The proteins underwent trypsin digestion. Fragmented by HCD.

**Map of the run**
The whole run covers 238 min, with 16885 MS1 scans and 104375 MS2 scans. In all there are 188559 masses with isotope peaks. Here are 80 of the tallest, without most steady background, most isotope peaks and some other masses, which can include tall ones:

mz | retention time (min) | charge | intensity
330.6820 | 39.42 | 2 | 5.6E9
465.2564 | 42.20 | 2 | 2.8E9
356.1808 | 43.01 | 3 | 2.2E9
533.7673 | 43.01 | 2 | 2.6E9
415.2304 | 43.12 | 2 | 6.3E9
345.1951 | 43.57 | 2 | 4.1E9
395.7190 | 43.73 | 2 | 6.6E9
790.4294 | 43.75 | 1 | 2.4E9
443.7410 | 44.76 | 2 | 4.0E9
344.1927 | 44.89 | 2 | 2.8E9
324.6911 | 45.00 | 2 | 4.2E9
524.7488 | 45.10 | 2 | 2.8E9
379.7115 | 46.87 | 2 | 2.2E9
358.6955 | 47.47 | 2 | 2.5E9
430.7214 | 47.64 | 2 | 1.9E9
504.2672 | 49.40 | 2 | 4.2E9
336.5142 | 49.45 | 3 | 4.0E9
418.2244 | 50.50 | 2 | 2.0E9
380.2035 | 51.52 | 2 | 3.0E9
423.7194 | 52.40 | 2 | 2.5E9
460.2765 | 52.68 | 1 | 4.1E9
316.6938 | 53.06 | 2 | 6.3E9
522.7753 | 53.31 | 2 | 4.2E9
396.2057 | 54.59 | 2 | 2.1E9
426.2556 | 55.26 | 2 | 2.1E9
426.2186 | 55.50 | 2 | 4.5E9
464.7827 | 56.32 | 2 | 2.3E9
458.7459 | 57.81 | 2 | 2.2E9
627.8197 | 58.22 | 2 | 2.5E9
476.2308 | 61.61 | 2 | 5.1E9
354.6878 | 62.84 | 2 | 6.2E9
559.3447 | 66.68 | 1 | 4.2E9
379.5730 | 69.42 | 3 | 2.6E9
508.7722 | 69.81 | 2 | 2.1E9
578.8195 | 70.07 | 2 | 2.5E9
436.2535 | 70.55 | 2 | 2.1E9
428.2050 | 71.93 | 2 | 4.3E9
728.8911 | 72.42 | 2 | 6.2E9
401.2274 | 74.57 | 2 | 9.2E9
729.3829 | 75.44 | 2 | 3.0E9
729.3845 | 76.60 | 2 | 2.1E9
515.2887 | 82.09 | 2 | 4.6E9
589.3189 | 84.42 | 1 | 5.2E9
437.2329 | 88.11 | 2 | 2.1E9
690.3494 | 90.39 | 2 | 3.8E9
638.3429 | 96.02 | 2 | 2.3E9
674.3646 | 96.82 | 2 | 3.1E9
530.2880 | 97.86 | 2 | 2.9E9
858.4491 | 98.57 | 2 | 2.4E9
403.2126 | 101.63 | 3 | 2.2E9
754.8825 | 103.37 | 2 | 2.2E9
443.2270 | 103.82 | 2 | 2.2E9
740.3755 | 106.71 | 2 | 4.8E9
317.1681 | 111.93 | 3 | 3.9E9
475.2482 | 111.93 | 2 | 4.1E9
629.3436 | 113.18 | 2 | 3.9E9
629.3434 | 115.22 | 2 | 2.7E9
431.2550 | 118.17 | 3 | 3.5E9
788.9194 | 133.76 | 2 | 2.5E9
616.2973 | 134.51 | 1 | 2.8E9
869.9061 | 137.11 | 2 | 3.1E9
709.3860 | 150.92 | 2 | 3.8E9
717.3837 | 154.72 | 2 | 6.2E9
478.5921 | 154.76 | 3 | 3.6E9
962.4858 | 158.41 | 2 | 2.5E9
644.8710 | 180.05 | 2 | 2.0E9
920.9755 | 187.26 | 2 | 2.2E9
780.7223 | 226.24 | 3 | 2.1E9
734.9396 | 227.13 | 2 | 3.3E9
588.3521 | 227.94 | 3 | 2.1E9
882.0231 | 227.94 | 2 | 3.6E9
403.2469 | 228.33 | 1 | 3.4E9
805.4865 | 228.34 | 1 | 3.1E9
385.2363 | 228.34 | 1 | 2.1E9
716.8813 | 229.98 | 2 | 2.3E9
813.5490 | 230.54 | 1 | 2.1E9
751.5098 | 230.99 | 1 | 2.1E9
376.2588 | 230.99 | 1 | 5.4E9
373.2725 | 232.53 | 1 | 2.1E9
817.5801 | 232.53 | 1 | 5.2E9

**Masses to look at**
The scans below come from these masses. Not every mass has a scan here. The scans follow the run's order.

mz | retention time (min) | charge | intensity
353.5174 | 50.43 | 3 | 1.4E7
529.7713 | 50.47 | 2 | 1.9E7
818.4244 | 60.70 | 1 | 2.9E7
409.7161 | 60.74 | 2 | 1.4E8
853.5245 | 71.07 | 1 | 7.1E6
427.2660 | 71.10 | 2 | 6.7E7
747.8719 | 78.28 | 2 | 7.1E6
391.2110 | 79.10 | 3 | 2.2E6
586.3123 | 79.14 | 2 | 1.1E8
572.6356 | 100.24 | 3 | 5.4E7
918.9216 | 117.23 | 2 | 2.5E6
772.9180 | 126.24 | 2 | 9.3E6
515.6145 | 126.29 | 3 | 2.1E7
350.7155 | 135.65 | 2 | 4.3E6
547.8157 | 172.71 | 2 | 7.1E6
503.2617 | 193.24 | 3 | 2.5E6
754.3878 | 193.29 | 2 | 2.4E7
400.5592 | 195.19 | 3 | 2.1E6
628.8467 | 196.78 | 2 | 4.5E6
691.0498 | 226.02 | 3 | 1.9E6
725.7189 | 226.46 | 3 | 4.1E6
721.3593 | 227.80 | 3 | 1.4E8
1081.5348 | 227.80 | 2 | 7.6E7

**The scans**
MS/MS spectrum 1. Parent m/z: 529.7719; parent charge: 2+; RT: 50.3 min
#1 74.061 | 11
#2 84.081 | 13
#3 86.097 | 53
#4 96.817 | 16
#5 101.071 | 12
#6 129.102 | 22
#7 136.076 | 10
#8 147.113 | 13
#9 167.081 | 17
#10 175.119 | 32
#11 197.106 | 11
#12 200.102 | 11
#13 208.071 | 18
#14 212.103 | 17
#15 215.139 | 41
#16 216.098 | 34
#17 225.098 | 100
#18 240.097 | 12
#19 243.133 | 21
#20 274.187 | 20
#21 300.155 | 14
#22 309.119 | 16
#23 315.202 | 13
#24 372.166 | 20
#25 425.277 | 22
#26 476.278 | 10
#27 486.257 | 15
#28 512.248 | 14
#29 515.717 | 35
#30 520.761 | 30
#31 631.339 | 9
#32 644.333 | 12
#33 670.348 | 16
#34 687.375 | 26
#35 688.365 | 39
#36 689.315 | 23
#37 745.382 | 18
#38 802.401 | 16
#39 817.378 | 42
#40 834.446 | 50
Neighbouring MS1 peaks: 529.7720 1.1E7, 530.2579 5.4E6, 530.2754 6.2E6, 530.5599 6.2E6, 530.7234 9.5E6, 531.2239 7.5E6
Top candidate: SHFGINQQK
Posterior probability: 99%
Ion assignments: K-NH3 immonium = 84.081, L/I immonium = 86.097, Q immonium = 101.071, y1-H2O+ = 129.102, y1+ = 147.113, a2+ = 197.106, b2+ = 225.098, b3+ = 372.166, y8++ = 486.257, y6-NH3+ = 670.348, y6+ = 687.375, y7+ = 834.446

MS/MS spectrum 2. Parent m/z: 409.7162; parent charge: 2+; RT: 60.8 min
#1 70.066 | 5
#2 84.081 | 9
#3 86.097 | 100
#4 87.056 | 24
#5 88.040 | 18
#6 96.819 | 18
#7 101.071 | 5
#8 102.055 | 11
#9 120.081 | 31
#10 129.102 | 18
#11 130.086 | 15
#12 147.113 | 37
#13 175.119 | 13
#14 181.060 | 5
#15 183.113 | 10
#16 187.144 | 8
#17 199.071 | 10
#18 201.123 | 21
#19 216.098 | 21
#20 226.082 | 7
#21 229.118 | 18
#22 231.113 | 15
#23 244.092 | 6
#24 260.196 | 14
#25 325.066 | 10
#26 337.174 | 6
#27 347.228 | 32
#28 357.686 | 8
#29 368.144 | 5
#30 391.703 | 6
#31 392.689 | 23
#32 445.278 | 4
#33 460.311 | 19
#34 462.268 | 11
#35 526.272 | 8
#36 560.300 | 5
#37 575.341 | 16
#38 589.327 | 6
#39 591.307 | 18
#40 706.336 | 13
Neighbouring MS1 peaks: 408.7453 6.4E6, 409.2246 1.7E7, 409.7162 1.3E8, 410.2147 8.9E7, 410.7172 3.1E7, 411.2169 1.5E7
Top candidate: NEDISLK
Posterior probability: 99%
Ion assignments: K-NH3 immonium = 84.081, L/I immonium = 86.097, a1+ = 87.056, D immonium = 88.040, E immonium = 102.055, y1-H2O+ = 129.102, y1-NH3+ = 130.086, y1+ = 147.113, internal-IS-H2O = 183.113, internal-IS = 201.123, a2+ = 216.098, b2-H2O+ = 226.082, internal-DI = 229.118, b2+ = 244.092, y2+ = 260.196, y3+ = 347.228, y4+ = 460.311, y5+ = 575.341

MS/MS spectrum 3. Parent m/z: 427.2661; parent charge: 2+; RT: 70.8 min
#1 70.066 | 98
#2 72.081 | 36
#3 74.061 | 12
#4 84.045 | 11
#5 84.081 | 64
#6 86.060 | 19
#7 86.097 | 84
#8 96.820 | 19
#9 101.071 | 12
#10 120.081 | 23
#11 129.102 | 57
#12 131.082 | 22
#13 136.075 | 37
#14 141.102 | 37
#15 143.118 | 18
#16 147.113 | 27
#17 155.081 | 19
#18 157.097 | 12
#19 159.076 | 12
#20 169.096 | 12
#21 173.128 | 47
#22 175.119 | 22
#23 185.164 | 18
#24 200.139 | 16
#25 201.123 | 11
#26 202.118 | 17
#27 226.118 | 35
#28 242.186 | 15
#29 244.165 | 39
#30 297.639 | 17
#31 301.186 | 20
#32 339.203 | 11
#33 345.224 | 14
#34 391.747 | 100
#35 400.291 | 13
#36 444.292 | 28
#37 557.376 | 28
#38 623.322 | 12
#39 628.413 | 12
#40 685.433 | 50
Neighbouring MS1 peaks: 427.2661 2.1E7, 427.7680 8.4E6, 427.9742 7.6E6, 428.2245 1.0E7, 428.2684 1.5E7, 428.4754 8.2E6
Top candidate: APGALVVAR
Posterior probability: 99%
Ion assignments: P immonium = 70.066, V immonium = 72.081, L/I immonium = 86.097, a2+ = 141.102, internal-PG = 155.081, b2+ = 169.096, y1+ = 175.119, b3+ = 226.118, internal-PGAL = 339.203, y3+ = 345.224, y8++ = 391.747, y4+ = 444.292, y5+ = 557.376, y6+ = 628.413, y7+ = 685.433

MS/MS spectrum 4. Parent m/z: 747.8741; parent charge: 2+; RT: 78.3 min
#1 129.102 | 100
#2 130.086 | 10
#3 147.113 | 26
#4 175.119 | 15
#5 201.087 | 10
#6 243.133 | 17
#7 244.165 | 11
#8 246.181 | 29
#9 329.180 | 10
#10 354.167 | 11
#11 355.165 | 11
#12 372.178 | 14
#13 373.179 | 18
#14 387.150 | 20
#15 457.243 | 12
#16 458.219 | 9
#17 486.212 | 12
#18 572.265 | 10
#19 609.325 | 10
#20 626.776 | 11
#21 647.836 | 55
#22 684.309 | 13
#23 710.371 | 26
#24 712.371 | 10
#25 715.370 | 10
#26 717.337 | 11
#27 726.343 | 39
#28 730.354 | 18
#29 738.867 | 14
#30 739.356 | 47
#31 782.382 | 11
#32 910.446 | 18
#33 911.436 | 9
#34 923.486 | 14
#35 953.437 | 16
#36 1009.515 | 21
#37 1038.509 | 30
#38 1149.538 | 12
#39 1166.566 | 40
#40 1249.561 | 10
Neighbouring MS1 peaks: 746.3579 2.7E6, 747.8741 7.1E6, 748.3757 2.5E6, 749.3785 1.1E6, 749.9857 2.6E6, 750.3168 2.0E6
Top candidate: AEKQDNVTSFEVK
Posterior probability: 99%
Ion assignments: y1-H2O+ = 129.102, y1-NH3+ = 130.086, y1+ = 147.113, b2+ = 201.087, y2+ = 246.181, b3+ = 329.180, b4+ = 457.243, b5+ = 572.265, y5+ = 609.325, y11++ = 647.836, y6+ = 710.371, prec-H2O++ = 738.867, prec-NH3++ = 739.356, y8+ = 923.486, y9+ = 1038.509, y10-NH3+ = 1149.538, y10+ = 1166.566, b11+ = 1249.561

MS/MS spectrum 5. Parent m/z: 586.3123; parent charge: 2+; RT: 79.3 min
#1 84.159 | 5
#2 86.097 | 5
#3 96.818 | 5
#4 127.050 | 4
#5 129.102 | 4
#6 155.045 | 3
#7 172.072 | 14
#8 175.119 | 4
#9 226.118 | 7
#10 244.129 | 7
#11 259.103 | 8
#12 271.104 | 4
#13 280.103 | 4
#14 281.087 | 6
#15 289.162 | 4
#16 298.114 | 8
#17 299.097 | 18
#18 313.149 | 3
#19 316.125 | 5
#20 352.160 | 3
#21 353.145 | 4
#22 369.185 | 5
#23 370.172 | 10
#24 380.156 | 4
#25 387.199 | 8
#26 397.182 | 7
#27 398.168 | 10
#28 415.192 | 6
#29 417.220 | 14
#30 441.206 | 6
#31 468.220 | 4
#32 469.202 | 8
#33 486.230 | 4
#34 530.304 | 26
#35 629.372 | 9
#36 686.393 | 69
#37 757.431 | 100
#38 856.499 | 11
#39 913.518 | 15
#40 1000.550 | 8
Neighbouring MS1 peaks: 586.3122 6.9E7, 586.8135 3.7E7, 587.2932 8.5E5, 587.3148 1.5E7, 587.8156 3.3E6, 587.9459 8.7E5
Top candidate: GNSGVAGVIQNR
Posterior probability: 99%
Ion assignments: L/I immonium = 86.097, b2-NH3+ = 155.045, b2+ = 172.072, y1+ = 175.119, internal-SGV-H2O = 226.118, internal-SGV = 244.129, b3+ = 259.103, y2+ = 289.162, b4-H2O+ = 298.114, b4-NH3+ = 299.097, b4+ = 316.125, a5+ = 387.199, b5-H2O+ = 397.182, b5-NH3+ = 398.168, b5+ = 415.192, y3+ = 417.220, b6-H2O+ = 468.220, b6-NH3+ = 469.202, b6+ = 486.230, y4+ = 530.304, y5+ = 629.372, y6+ = 686.393, y7+ = 757.431, y8+ = 856.499, y9+ = 913.518, y10+ = 1000.550

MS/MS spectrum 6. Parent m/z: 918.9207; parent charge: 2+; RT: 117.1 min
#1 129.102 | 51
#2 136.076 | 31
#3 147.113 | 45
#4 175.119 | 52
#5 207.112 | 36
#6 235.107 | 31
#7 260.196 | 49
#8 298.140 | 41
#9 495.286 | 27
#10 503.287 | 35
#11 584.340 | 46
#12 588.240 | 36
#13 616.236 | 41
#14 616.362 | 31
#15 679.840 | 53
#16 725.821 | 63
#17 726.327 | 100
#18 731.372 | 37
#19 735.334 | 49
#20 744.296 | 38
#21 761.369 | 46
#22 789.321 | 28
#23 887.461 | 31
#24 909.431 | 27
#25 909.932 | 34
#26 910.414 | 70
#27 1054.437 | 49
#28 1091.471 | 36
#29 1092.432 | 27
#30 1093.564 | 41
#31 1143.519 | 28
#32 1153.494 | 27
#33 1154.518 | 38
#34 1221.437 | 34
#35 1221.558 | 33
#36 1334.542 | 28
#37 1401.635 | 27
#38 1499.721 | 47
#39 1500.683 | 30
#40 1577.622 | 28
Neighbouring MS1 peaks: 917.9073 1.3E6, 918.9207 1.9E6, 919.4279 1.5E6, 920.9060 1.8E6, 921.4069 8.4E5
Top candidate: AEDYHQNYAELNELK
Posterior probability: 99%
Ion assignments: y1-H2O+ = 129.102, Y immonium = 136.076, y1+ = 147.113, y2+ = 260.196, y4+ = 503.287, a5+ = 588.240, b5+ = 616.236, y5+ = 616.362, y11++ = 679.840, b6+ = 744.296, y12++ = 761.369, b13++ = 789.321, prec-H2O++ = 909.932, prec-NH3++ = 910.414, b9+ = 1092.432, y9+ = 1093.564, b11+ = 1334.542, b13+ = 1577.622

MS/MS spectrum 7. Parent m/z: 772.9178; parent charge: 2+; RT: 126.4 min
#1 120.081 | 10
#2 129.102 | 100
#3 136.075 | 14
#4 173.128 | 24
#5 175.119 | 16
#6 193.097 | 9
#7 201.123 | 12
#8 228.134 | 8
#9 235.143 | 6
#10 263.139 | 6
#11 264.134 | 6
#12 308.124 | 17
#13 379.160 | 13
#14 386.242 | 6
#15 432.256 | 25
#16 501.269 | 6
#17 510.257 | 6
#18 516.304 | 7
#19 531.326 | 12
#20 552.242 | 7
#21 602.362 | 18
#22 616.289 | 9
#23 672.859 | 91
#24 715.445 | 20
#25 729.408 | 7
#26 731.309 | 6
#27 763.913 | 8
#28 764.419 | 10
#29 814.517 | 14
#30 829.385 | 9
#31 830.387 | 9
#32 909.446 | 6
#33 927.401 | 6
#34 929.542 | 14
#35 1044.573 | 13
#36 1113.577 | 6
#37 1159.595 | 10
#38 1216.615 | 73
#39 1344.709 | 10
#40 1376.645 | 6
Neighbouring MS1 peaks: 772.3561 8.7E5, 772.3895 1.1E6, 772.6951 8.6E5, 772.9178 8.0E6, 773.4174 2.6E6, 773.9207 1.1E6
Top candidate: SLKGDDDVLAVGLSR
Posterior probability: 99%
Ion assignments: a2+ = 173.128, y1+ = 175.119, b2+ = 201.123, internal-AVG = 228.134, b4+ = 386.242, y4+ = 432.256, b5+ = 501.269, y5+ = 531.326, y6+ = 602.362, b6+ = 616.289, y13++ = 672.859, y7+ = 715.445, y14++ = 729.408, prec-H2O++ = 763.913, prec-H2O++ 13C = 764.419, y8+ = 814.517, b8+ = 830.387, y9+ = 929.542, y10+ = 1044.573, b11+ = 1113.577, y11+ = 1159.595, y12+ = 1216.615, y13+ = 1344.709

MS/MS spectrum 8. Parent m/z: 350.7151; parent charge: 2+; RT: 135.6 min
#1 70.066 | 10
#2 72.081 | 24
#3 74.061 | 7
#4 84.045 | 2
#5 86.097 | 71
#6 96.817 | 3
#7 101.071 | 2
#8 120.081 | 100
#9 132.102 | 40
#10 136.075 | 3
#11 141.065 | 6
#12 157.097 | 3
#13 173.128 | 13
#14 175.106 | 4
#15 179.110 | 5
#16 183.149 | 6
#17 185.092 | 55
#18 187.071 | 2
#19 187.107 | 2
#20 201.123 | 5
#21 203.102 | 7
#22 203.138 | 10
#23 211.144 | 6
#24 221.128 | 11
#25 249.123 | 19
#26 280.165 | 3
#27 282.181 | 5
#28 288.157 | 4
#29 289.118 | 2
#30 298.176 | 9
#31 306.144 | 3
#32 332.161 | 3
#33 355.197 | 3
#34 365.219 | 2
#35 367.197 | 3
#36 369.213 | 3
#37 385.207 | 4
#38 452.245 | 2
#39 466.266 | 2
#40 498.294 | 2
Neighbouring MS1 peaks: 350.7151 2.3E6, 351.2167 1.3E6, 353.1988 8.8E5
Top candidate: TVSPLAL
Posterior probability: 95%
Ion assignments: P immonium = 70.066, V immonium = 72.081, a1+ = 74.061, L/I immonium = 86.097, y1+ = 132.102, internal-SP-CO = 157.097, a2+ = 173.128, internal-PL-CO = 183.149, internal-SP = 185.092, internal-VS = 187.107, b2+ = 201.123, y2+ = 203.138, internal-PL = 211.144, internal-SPL-H2O = 280.165, internal-PLA = 282.181, b3+ = 288.157, internal-SPL = 298.176, b4-H2O+ = 367.197, internal-SPLA = 369.213, b4+ = 385.207, b5+ = 498.294

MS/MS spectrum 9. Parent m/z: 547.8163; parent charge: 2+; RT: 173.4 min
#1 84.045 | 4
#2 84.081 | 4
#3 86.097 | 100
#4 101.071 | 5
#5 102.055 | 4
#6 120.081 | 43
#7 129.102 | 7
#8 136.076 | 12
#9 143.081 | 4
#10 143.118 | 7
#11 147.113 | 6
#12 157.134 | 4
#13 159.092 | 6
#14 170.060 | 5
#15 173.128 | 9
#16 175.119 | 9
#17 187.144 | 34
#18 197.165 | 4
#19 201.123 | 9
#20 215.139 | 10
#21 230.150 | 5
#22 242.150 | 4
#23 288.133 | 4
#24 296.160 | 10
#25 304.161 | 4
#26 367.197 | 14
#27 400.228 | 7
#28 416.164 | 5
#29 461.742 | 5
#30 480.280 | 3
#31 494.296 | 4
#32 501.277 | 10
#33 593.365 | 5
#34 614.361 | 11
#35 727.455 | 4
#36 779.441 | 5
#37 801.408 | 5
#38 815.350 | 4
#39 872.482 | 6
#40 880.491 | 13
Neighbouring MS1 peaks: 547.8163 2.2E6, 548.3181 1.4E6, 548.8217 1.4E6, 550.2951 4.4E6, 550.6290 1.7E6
Top candidate: TLTWVLAYK
Posterior probability: 90%
Ion assignments: K-NH3 immonium = 84.081, L/I immonium = 86.097, y1-H2O+ = 129.102, Y immonium = 136.076, y1+ = 147.113, W immonium = 159.092, a2+ = 187.144, b2+ = 215.139, internal-TW = 288.133, y4+ = 494.296, y5+ = 593.365, y6+ = 779.441, y7+ = 880.491

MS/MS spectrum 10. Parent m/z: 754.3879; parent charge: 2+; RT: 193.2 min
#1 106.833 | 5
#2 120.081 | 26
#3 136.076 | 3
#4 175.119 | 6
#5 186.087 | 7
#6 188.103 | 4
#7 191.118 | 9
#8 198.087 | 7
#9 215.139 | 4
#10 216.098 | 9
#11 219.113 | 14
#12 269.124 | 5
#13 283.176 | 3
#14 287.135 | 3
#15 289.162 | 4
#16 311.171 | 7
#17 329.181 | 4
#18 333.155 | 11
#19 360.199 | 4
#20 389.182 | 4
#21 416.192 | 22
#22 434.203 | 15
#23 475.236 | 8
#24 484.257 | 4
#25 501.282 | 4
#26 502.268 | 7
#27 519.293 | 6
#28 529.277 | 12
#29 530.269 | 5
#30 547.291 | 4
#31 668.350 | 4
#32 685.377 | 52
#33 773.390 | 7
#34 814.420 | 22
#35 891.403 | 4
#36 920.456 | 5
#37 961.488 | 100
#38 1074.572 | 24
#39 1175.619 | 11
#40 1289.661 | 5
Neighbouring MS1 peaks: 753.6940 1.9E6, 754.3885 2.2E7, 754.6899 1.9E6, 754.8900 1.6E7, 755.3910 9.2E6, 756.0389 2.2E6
Top candidate: FANTIFEPIWNR
Posterior probability: 99%
Ion assignments: F immonium = 120.081, y1+ = 175.119, internal-AN = 186.087, internal-NT-CO = 188.103, a2+ = 191.118, internal-NT-H2O = 198.087, internal-TI = 215.139, internal-NT = 216.098, b2+ = 219.113, internal-ANT-H2O = 269.124, internal-ANT = 287.135, y2+ = 289.162, internal-NTI-H2O = 311.171, internal-NTI = 329.181, b3+ = 333.155, b4-H2O+ = 416.192, b4+ = 434.203, y3+ = 475.236, a5+ = 519.293, b5-H2O+ = 529.277, b5+ = 547.291, y5-NH3+ = 668.350, y5+ = 685.377, y6+ = 814.420, b8+ = 920.456, y7+ = 961.488, y8+ = 1074.572, y9+ = 1175.619, y10+ = 1289.661

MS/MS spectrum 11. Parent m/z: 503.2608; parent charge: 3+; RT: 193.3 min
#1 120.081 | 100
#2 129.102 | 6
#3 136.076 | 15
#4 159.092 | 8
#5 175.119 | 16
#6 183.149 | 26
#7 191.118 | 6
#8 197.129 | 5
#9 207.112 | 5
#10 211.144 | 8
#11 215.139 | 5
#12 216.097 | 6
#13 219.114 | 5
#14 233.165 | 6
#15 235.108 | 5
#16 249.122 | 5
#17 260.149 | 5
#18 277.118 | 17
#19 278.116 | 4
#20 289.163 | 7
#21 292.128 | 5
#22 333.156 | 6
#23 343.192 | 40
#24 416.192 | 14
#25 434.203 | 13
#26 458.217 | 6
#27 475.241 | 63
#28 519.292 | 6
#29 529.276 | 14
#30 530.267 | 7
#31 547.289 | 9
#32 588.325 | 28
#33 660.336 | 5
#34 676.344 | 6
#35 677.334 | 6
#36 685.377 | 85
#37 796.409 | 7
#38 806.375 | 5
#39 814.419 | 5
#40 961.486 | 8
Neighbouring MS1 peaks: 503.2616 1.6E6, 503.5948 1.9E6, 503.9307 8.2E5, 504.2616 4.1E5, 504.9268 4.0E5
The same neutral mass as scan 10, at another charge and at about the same time. Shared peaks include scan 10's b4+, b5+, y1+, y2+, y3+, y5+, y6+ and y7+.
Top candidate: FANTIFEPIWNR
Posterior probability: 99%
Ion assignments: F immonium = 120.081, W immonium = 159.092, y1+ = 175.119, internal-PI-CO = 183.149, a2+ = 191.118, internal-TI-H2O = 197.129, internal-PI = 211.144, internal-TI = 215.139, internal-NT = 216.097, b2+ = 219.114, internal-FE-CO = 249.122, internal-FE = 277.118, y2+ = 289.163, b3+ = 333.156, y5++ = 343.192, b4-H2O+ = 416.192, b4+ = 434.203, y3-NH3+ = 458.217, y3+ = 475.241, a5+ = 519.292, b5-H2O+ = 529.276, b5+ = 547.289, y4+ = 588.325, b6-H2O+ = 676.344, b6-NH3+ = 677.334, y5+ = 685.377, y6-H2O+ = 796.409, b7-NH3+ = 806.375, y6+ = 814.419, y7+ = 961.486

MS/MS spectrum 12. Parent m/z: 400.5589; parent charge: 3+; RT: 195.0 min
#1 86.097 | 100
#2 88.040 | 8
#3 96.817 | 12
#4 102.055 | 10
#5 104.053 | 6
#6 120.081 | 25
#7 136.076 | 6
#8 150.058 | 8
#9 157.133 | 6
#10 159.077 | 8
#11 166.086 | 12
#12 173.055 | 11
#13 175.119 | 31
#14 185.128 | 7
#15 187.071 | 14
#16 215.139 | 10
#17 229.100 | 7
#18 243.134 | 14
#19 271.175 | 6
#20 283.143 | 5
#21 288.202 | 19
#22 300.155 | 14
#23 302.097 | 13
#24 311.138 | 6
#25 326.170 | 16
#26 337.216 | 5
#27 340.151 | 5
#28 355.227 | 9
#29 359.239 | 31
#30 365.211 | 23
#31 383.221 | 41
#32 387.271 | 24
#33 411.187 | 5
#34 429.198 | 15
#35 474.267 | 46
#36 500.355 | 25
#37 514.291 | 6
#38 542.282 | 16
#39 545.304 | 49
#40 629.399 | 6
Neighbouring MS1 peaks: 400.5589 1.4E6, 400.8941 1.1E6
Top candidate: LELDALADALR
Posterior probability: 99%
Ion assignments: L/I immonium = 86.097, D immonium = 88.040, E immonium = 102.055, internal-AL-CO = 157.133, internal-DA-CO = 159.077, y1+ = 175.119, internal-AL = 185.128, internal-DA = 187.071, a2+ = 215.139, b2+ = 243.134, y2-NH3+ = 271.175, y2+ = 288.202, internal-LDA = 300.155, y3+ = 359.239, internal-ELDA = 429.198, y4+ = 474.267, a5+ = 514.291, b5+ = 542.282, y5+ = 545.304

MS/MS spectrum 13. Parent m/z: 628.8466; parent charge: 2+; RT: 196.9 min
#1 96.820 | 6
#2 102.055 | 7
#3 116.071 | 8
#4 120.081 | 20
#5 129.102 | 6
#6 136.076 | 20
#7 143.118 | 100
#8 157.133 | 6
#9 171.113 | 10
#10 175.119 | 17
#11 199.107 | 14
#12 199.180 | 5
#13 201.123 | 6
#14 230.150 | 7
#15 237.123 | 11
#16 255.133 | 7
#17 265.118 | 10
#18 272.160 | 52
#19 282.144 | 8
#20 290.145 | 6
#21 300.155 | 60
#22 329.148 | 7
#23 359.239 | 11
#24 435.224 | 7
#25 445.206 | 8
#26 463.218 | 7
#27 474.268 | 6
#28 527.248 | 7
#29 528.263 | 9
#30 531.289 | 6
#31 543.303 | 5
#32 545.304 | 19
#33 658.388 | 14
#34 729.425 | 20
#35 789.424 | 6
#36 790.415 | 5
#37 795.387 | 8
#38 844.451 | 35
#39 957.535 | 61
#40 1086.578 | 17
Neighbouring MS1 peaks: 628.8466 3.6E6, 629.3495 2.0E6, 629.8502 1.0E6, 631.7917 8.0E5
Relative to scan 12, the neutral mass is about 57.02 Da heavier. The peaks in common include that scan's y1+, y3+, y4+ and y5+. Shifted by that mass: scan 12's b2+ to 300.155.
Top candidate: [Carbamidomethyl]-LELDALADALR
Posterior probability: 80%
Ion assignments: E immonium = 102.055, a1+ = 143.118, b1+ = 171.113, y1+ = 175.119, a2+ = 272.160, b2-H2O+ = 282.144, b2+ = 300.155, y3+ = 359.239, y4+ = 474.268, b4+ = 528.263, y5+ = 545.304, y6+ = 658.388, y7+ = 729.425, y8+ = 844.451, y9+ = 957.535, y10+ = 1086.578

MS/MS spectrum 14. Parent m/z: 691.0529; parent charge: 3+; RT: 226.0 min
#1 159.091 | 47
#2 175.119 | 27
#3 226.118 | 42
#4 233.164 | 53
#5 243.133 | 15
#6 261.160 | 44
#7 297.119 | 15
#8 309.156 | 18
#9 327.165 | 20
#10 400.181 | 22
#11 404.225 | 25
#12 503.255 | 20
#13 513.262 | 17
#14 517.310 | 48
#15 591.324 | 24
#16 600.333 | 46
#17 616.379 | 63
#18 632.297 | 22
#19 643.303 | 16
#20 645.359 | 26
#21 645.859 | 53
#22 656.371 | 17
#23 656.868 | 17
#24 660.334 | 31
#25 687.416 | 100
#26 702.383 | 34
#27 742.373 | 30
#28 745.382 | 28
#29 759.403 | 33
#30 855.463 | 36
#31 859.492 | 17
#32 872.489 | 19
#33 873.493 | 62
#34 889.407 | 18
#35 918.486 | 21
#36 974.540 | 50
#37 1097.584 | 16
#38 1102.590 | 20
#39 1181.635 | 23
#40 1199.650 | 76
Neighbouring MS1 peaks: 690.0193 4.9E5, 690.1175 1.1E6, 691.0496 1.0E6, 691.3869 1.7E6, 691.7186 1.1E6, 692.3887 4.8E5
Top candidate: FLVDANVLPQTWAVLQTR
Posterior probability: 90%
Ion assignments: W immonium = 159.091, y1+ = 175.119, internal-PQ = 226.118, a2+ = 233.164, b2+ = 261.160, internal-PQT-H2O = 309.156, internal-PQT = 327.165, internal-VDAN = 400.181, y3+ = 404.225, y4+ = 517.310, y10-H2O++ = 591.324, y10++ = 600.333, y5+ = 616.379, b6-NH3+ = 643.303, y11++ = 656.868, b6+ = 660.334, y6+ = 687.416, b7-NH3+ = 742.373, b7+ = 759.403, b8-NH3+ = 855.463, b8+ = 872.489, y7+ = 873.493, y8+ = 974.540, b10+ = 1097.584, y9+ = 1102.590, y10+ = 1199.650

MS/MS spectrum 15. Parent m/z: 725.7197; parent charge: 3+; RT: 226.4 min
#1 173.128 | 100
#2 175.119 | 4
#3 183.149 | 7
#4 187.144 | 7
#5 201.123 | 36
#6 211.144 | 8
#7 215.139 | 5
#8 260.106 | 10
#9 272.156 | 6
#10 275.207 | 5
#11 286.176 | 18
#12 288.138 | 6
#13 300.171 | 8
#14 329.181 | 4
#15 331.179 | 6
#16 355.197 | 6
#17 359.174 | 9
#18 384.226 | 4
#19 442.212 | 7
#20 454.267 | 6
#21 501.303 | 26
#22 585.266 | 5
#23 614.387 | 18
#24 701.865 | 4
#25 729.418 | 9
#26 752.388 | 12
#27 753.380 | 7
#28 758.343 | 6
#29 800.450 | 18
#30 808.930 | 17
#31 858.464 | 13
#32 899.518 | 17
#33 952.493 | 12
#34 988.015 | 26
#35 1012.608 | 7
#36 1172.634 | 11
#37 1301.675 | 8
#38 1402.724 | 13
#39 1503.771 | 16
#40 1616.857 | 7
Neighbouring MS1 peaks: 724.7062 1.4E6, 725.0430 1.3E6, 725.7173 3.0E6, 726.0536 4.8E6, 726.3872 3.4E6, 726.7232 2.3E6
Top candidate: SIAGMVLTTEC[Carbamidomethyl]IVADLPEKK
Posterior probability: 99%
Ion assignments: a2+ = 173.128, internal-LP-CO = 183.149, internal-LT-CO = 187.144, b2+ = 201.123, internal-LP = 211.144, internal-LT = 215.139, internal-AGM = 260.106, y2+ = 275.207, internal-GMV = 288.138, b4+ = 329.181, internal-PEK = 355.197, internal-AGMV = 359.174, b5-H2O+ = 442.212, y4+ = 501.303, y5+ = 614.387, y12++ = 701.865, y6+ = 729.418, y13++ = 752.388, y7+ = 800.450, y14++ = 808.930, y15++ = 858.464, y8+ = 899.518, y17++ = 952.493, y18++ = 988.015, y9+ = 1012.608, y10+ = 1172.634, y11+ = 1301.675, y12+ = 1402.724, y13+ = 1503.771, y14+ = 1616.857

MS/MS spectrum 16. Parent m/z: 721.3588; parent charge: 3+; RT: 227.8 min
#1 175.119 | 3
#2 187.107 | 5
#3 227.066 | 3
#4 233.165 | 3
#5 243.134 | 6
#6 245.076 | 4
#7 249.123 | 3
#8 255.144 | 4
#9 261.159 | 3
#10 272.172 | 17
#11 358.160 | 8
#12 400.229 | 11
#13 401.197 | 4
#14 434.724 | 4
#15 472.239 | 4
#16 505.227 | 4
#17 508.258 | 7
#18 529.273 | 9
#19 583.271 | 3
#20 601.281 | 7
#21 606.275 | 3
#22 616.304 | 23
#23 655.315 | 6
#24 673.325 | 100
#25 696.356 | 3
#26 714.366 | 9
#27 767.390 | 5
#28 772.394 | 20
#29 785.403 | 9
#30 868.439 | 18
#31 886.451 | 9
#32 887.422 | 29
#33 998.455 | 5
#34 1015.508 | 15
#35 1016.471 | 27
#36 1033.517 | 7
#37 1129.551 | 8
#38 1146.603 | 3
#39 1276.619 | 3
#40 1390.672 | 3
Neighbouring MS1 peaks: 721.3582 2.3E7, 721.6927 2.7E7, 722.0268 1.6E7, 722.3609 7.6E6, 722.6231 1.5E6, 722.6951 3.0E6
Top candidate: TGLEAELATFLEDVGSEQPR
Posterior probability: 99%
Ion assignments: y1+ = 175.119, internal-ED-H2O = 227.066, internal-FL-CO = 233.165, internal-LE = 243.134, internal-ED = 245.076, internal-TF = 249.123, y2-NH3+ = 255.144, internal-FL = 261.159, y2+ = 272.172, internal-LED = 358.160, y3+ = 400.229, b5+ = 472.239, internal-FLED = 505.227, y4+ = 529.273, b6-H2O+ = 583.271, b6+ = 601.281, y5+ = 616.304, y6-H2O+ = 655.315, y6+ = 673.325, b7-H2O+ = 696.356, b7+ = 714.366, b8-H2O+ = 767.390, y7+ = 772.394, b8+ = 785.403, b9-H2O+ = 868.439, b9+ = 886.451, y8+ = 887.422, y9-H2O+ = 998.455, b10-H2O+ = 1015.508, y9+ = 1016.471, b10+ = 1033.517, y10+ = 1129.551, b11+ = 1146.603, y11+ = 1276.619, b13+ = 1390.672

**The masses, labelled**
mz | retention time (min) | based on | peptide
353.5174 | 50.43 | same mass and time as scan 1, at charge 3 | SHFGINQQK
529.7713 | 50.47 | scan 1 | SHFGINQQK
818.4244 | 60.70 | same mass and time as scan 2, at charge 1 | NEDISLK
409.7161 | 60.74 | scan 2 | NEDISLK
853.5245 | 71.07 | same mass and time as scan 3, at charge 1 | APGALVVAR
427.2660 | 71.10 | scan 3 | APGALVVAR
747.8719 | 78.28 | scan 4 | AEKQDNVTSFEVK
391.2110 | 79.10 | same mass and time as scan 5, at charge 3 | GNSGVAGVIQNR
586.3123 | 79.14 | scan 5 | GNSGVAGVIQNR
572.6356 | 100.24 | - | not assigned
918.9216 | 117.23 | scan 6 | AEDYHQNYAELNELK
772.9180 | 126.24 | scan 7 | SLKGDDDVLAVGLSR
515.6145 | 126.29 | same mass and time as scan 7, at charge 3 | SLKGDDDVLAVGLSR
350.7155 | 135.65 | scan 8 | TVSPLAL
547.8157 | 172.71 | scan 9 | TLTWVLAYK
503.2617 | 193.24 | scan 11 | FANTIFEPIWNR
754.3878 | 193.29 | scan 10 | FANTIFEPIWNR
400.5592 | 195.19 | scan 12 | LELDALADALR
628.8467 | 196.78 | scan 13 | [Carbamidomethyl]-LELDALADALR (uncertain)
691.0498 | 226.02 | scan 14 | FLVDANVLPQTWAVLQTR
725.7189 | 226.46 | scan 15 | SIAGMVLTTEC[Carbamidomethyl]IVADLPEKK
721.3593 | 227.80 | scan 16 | TGLEAELATFLEDVGSEQPR
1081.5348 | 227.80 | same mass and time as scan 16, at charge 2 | TGLEAELATFLEDVGSEQPR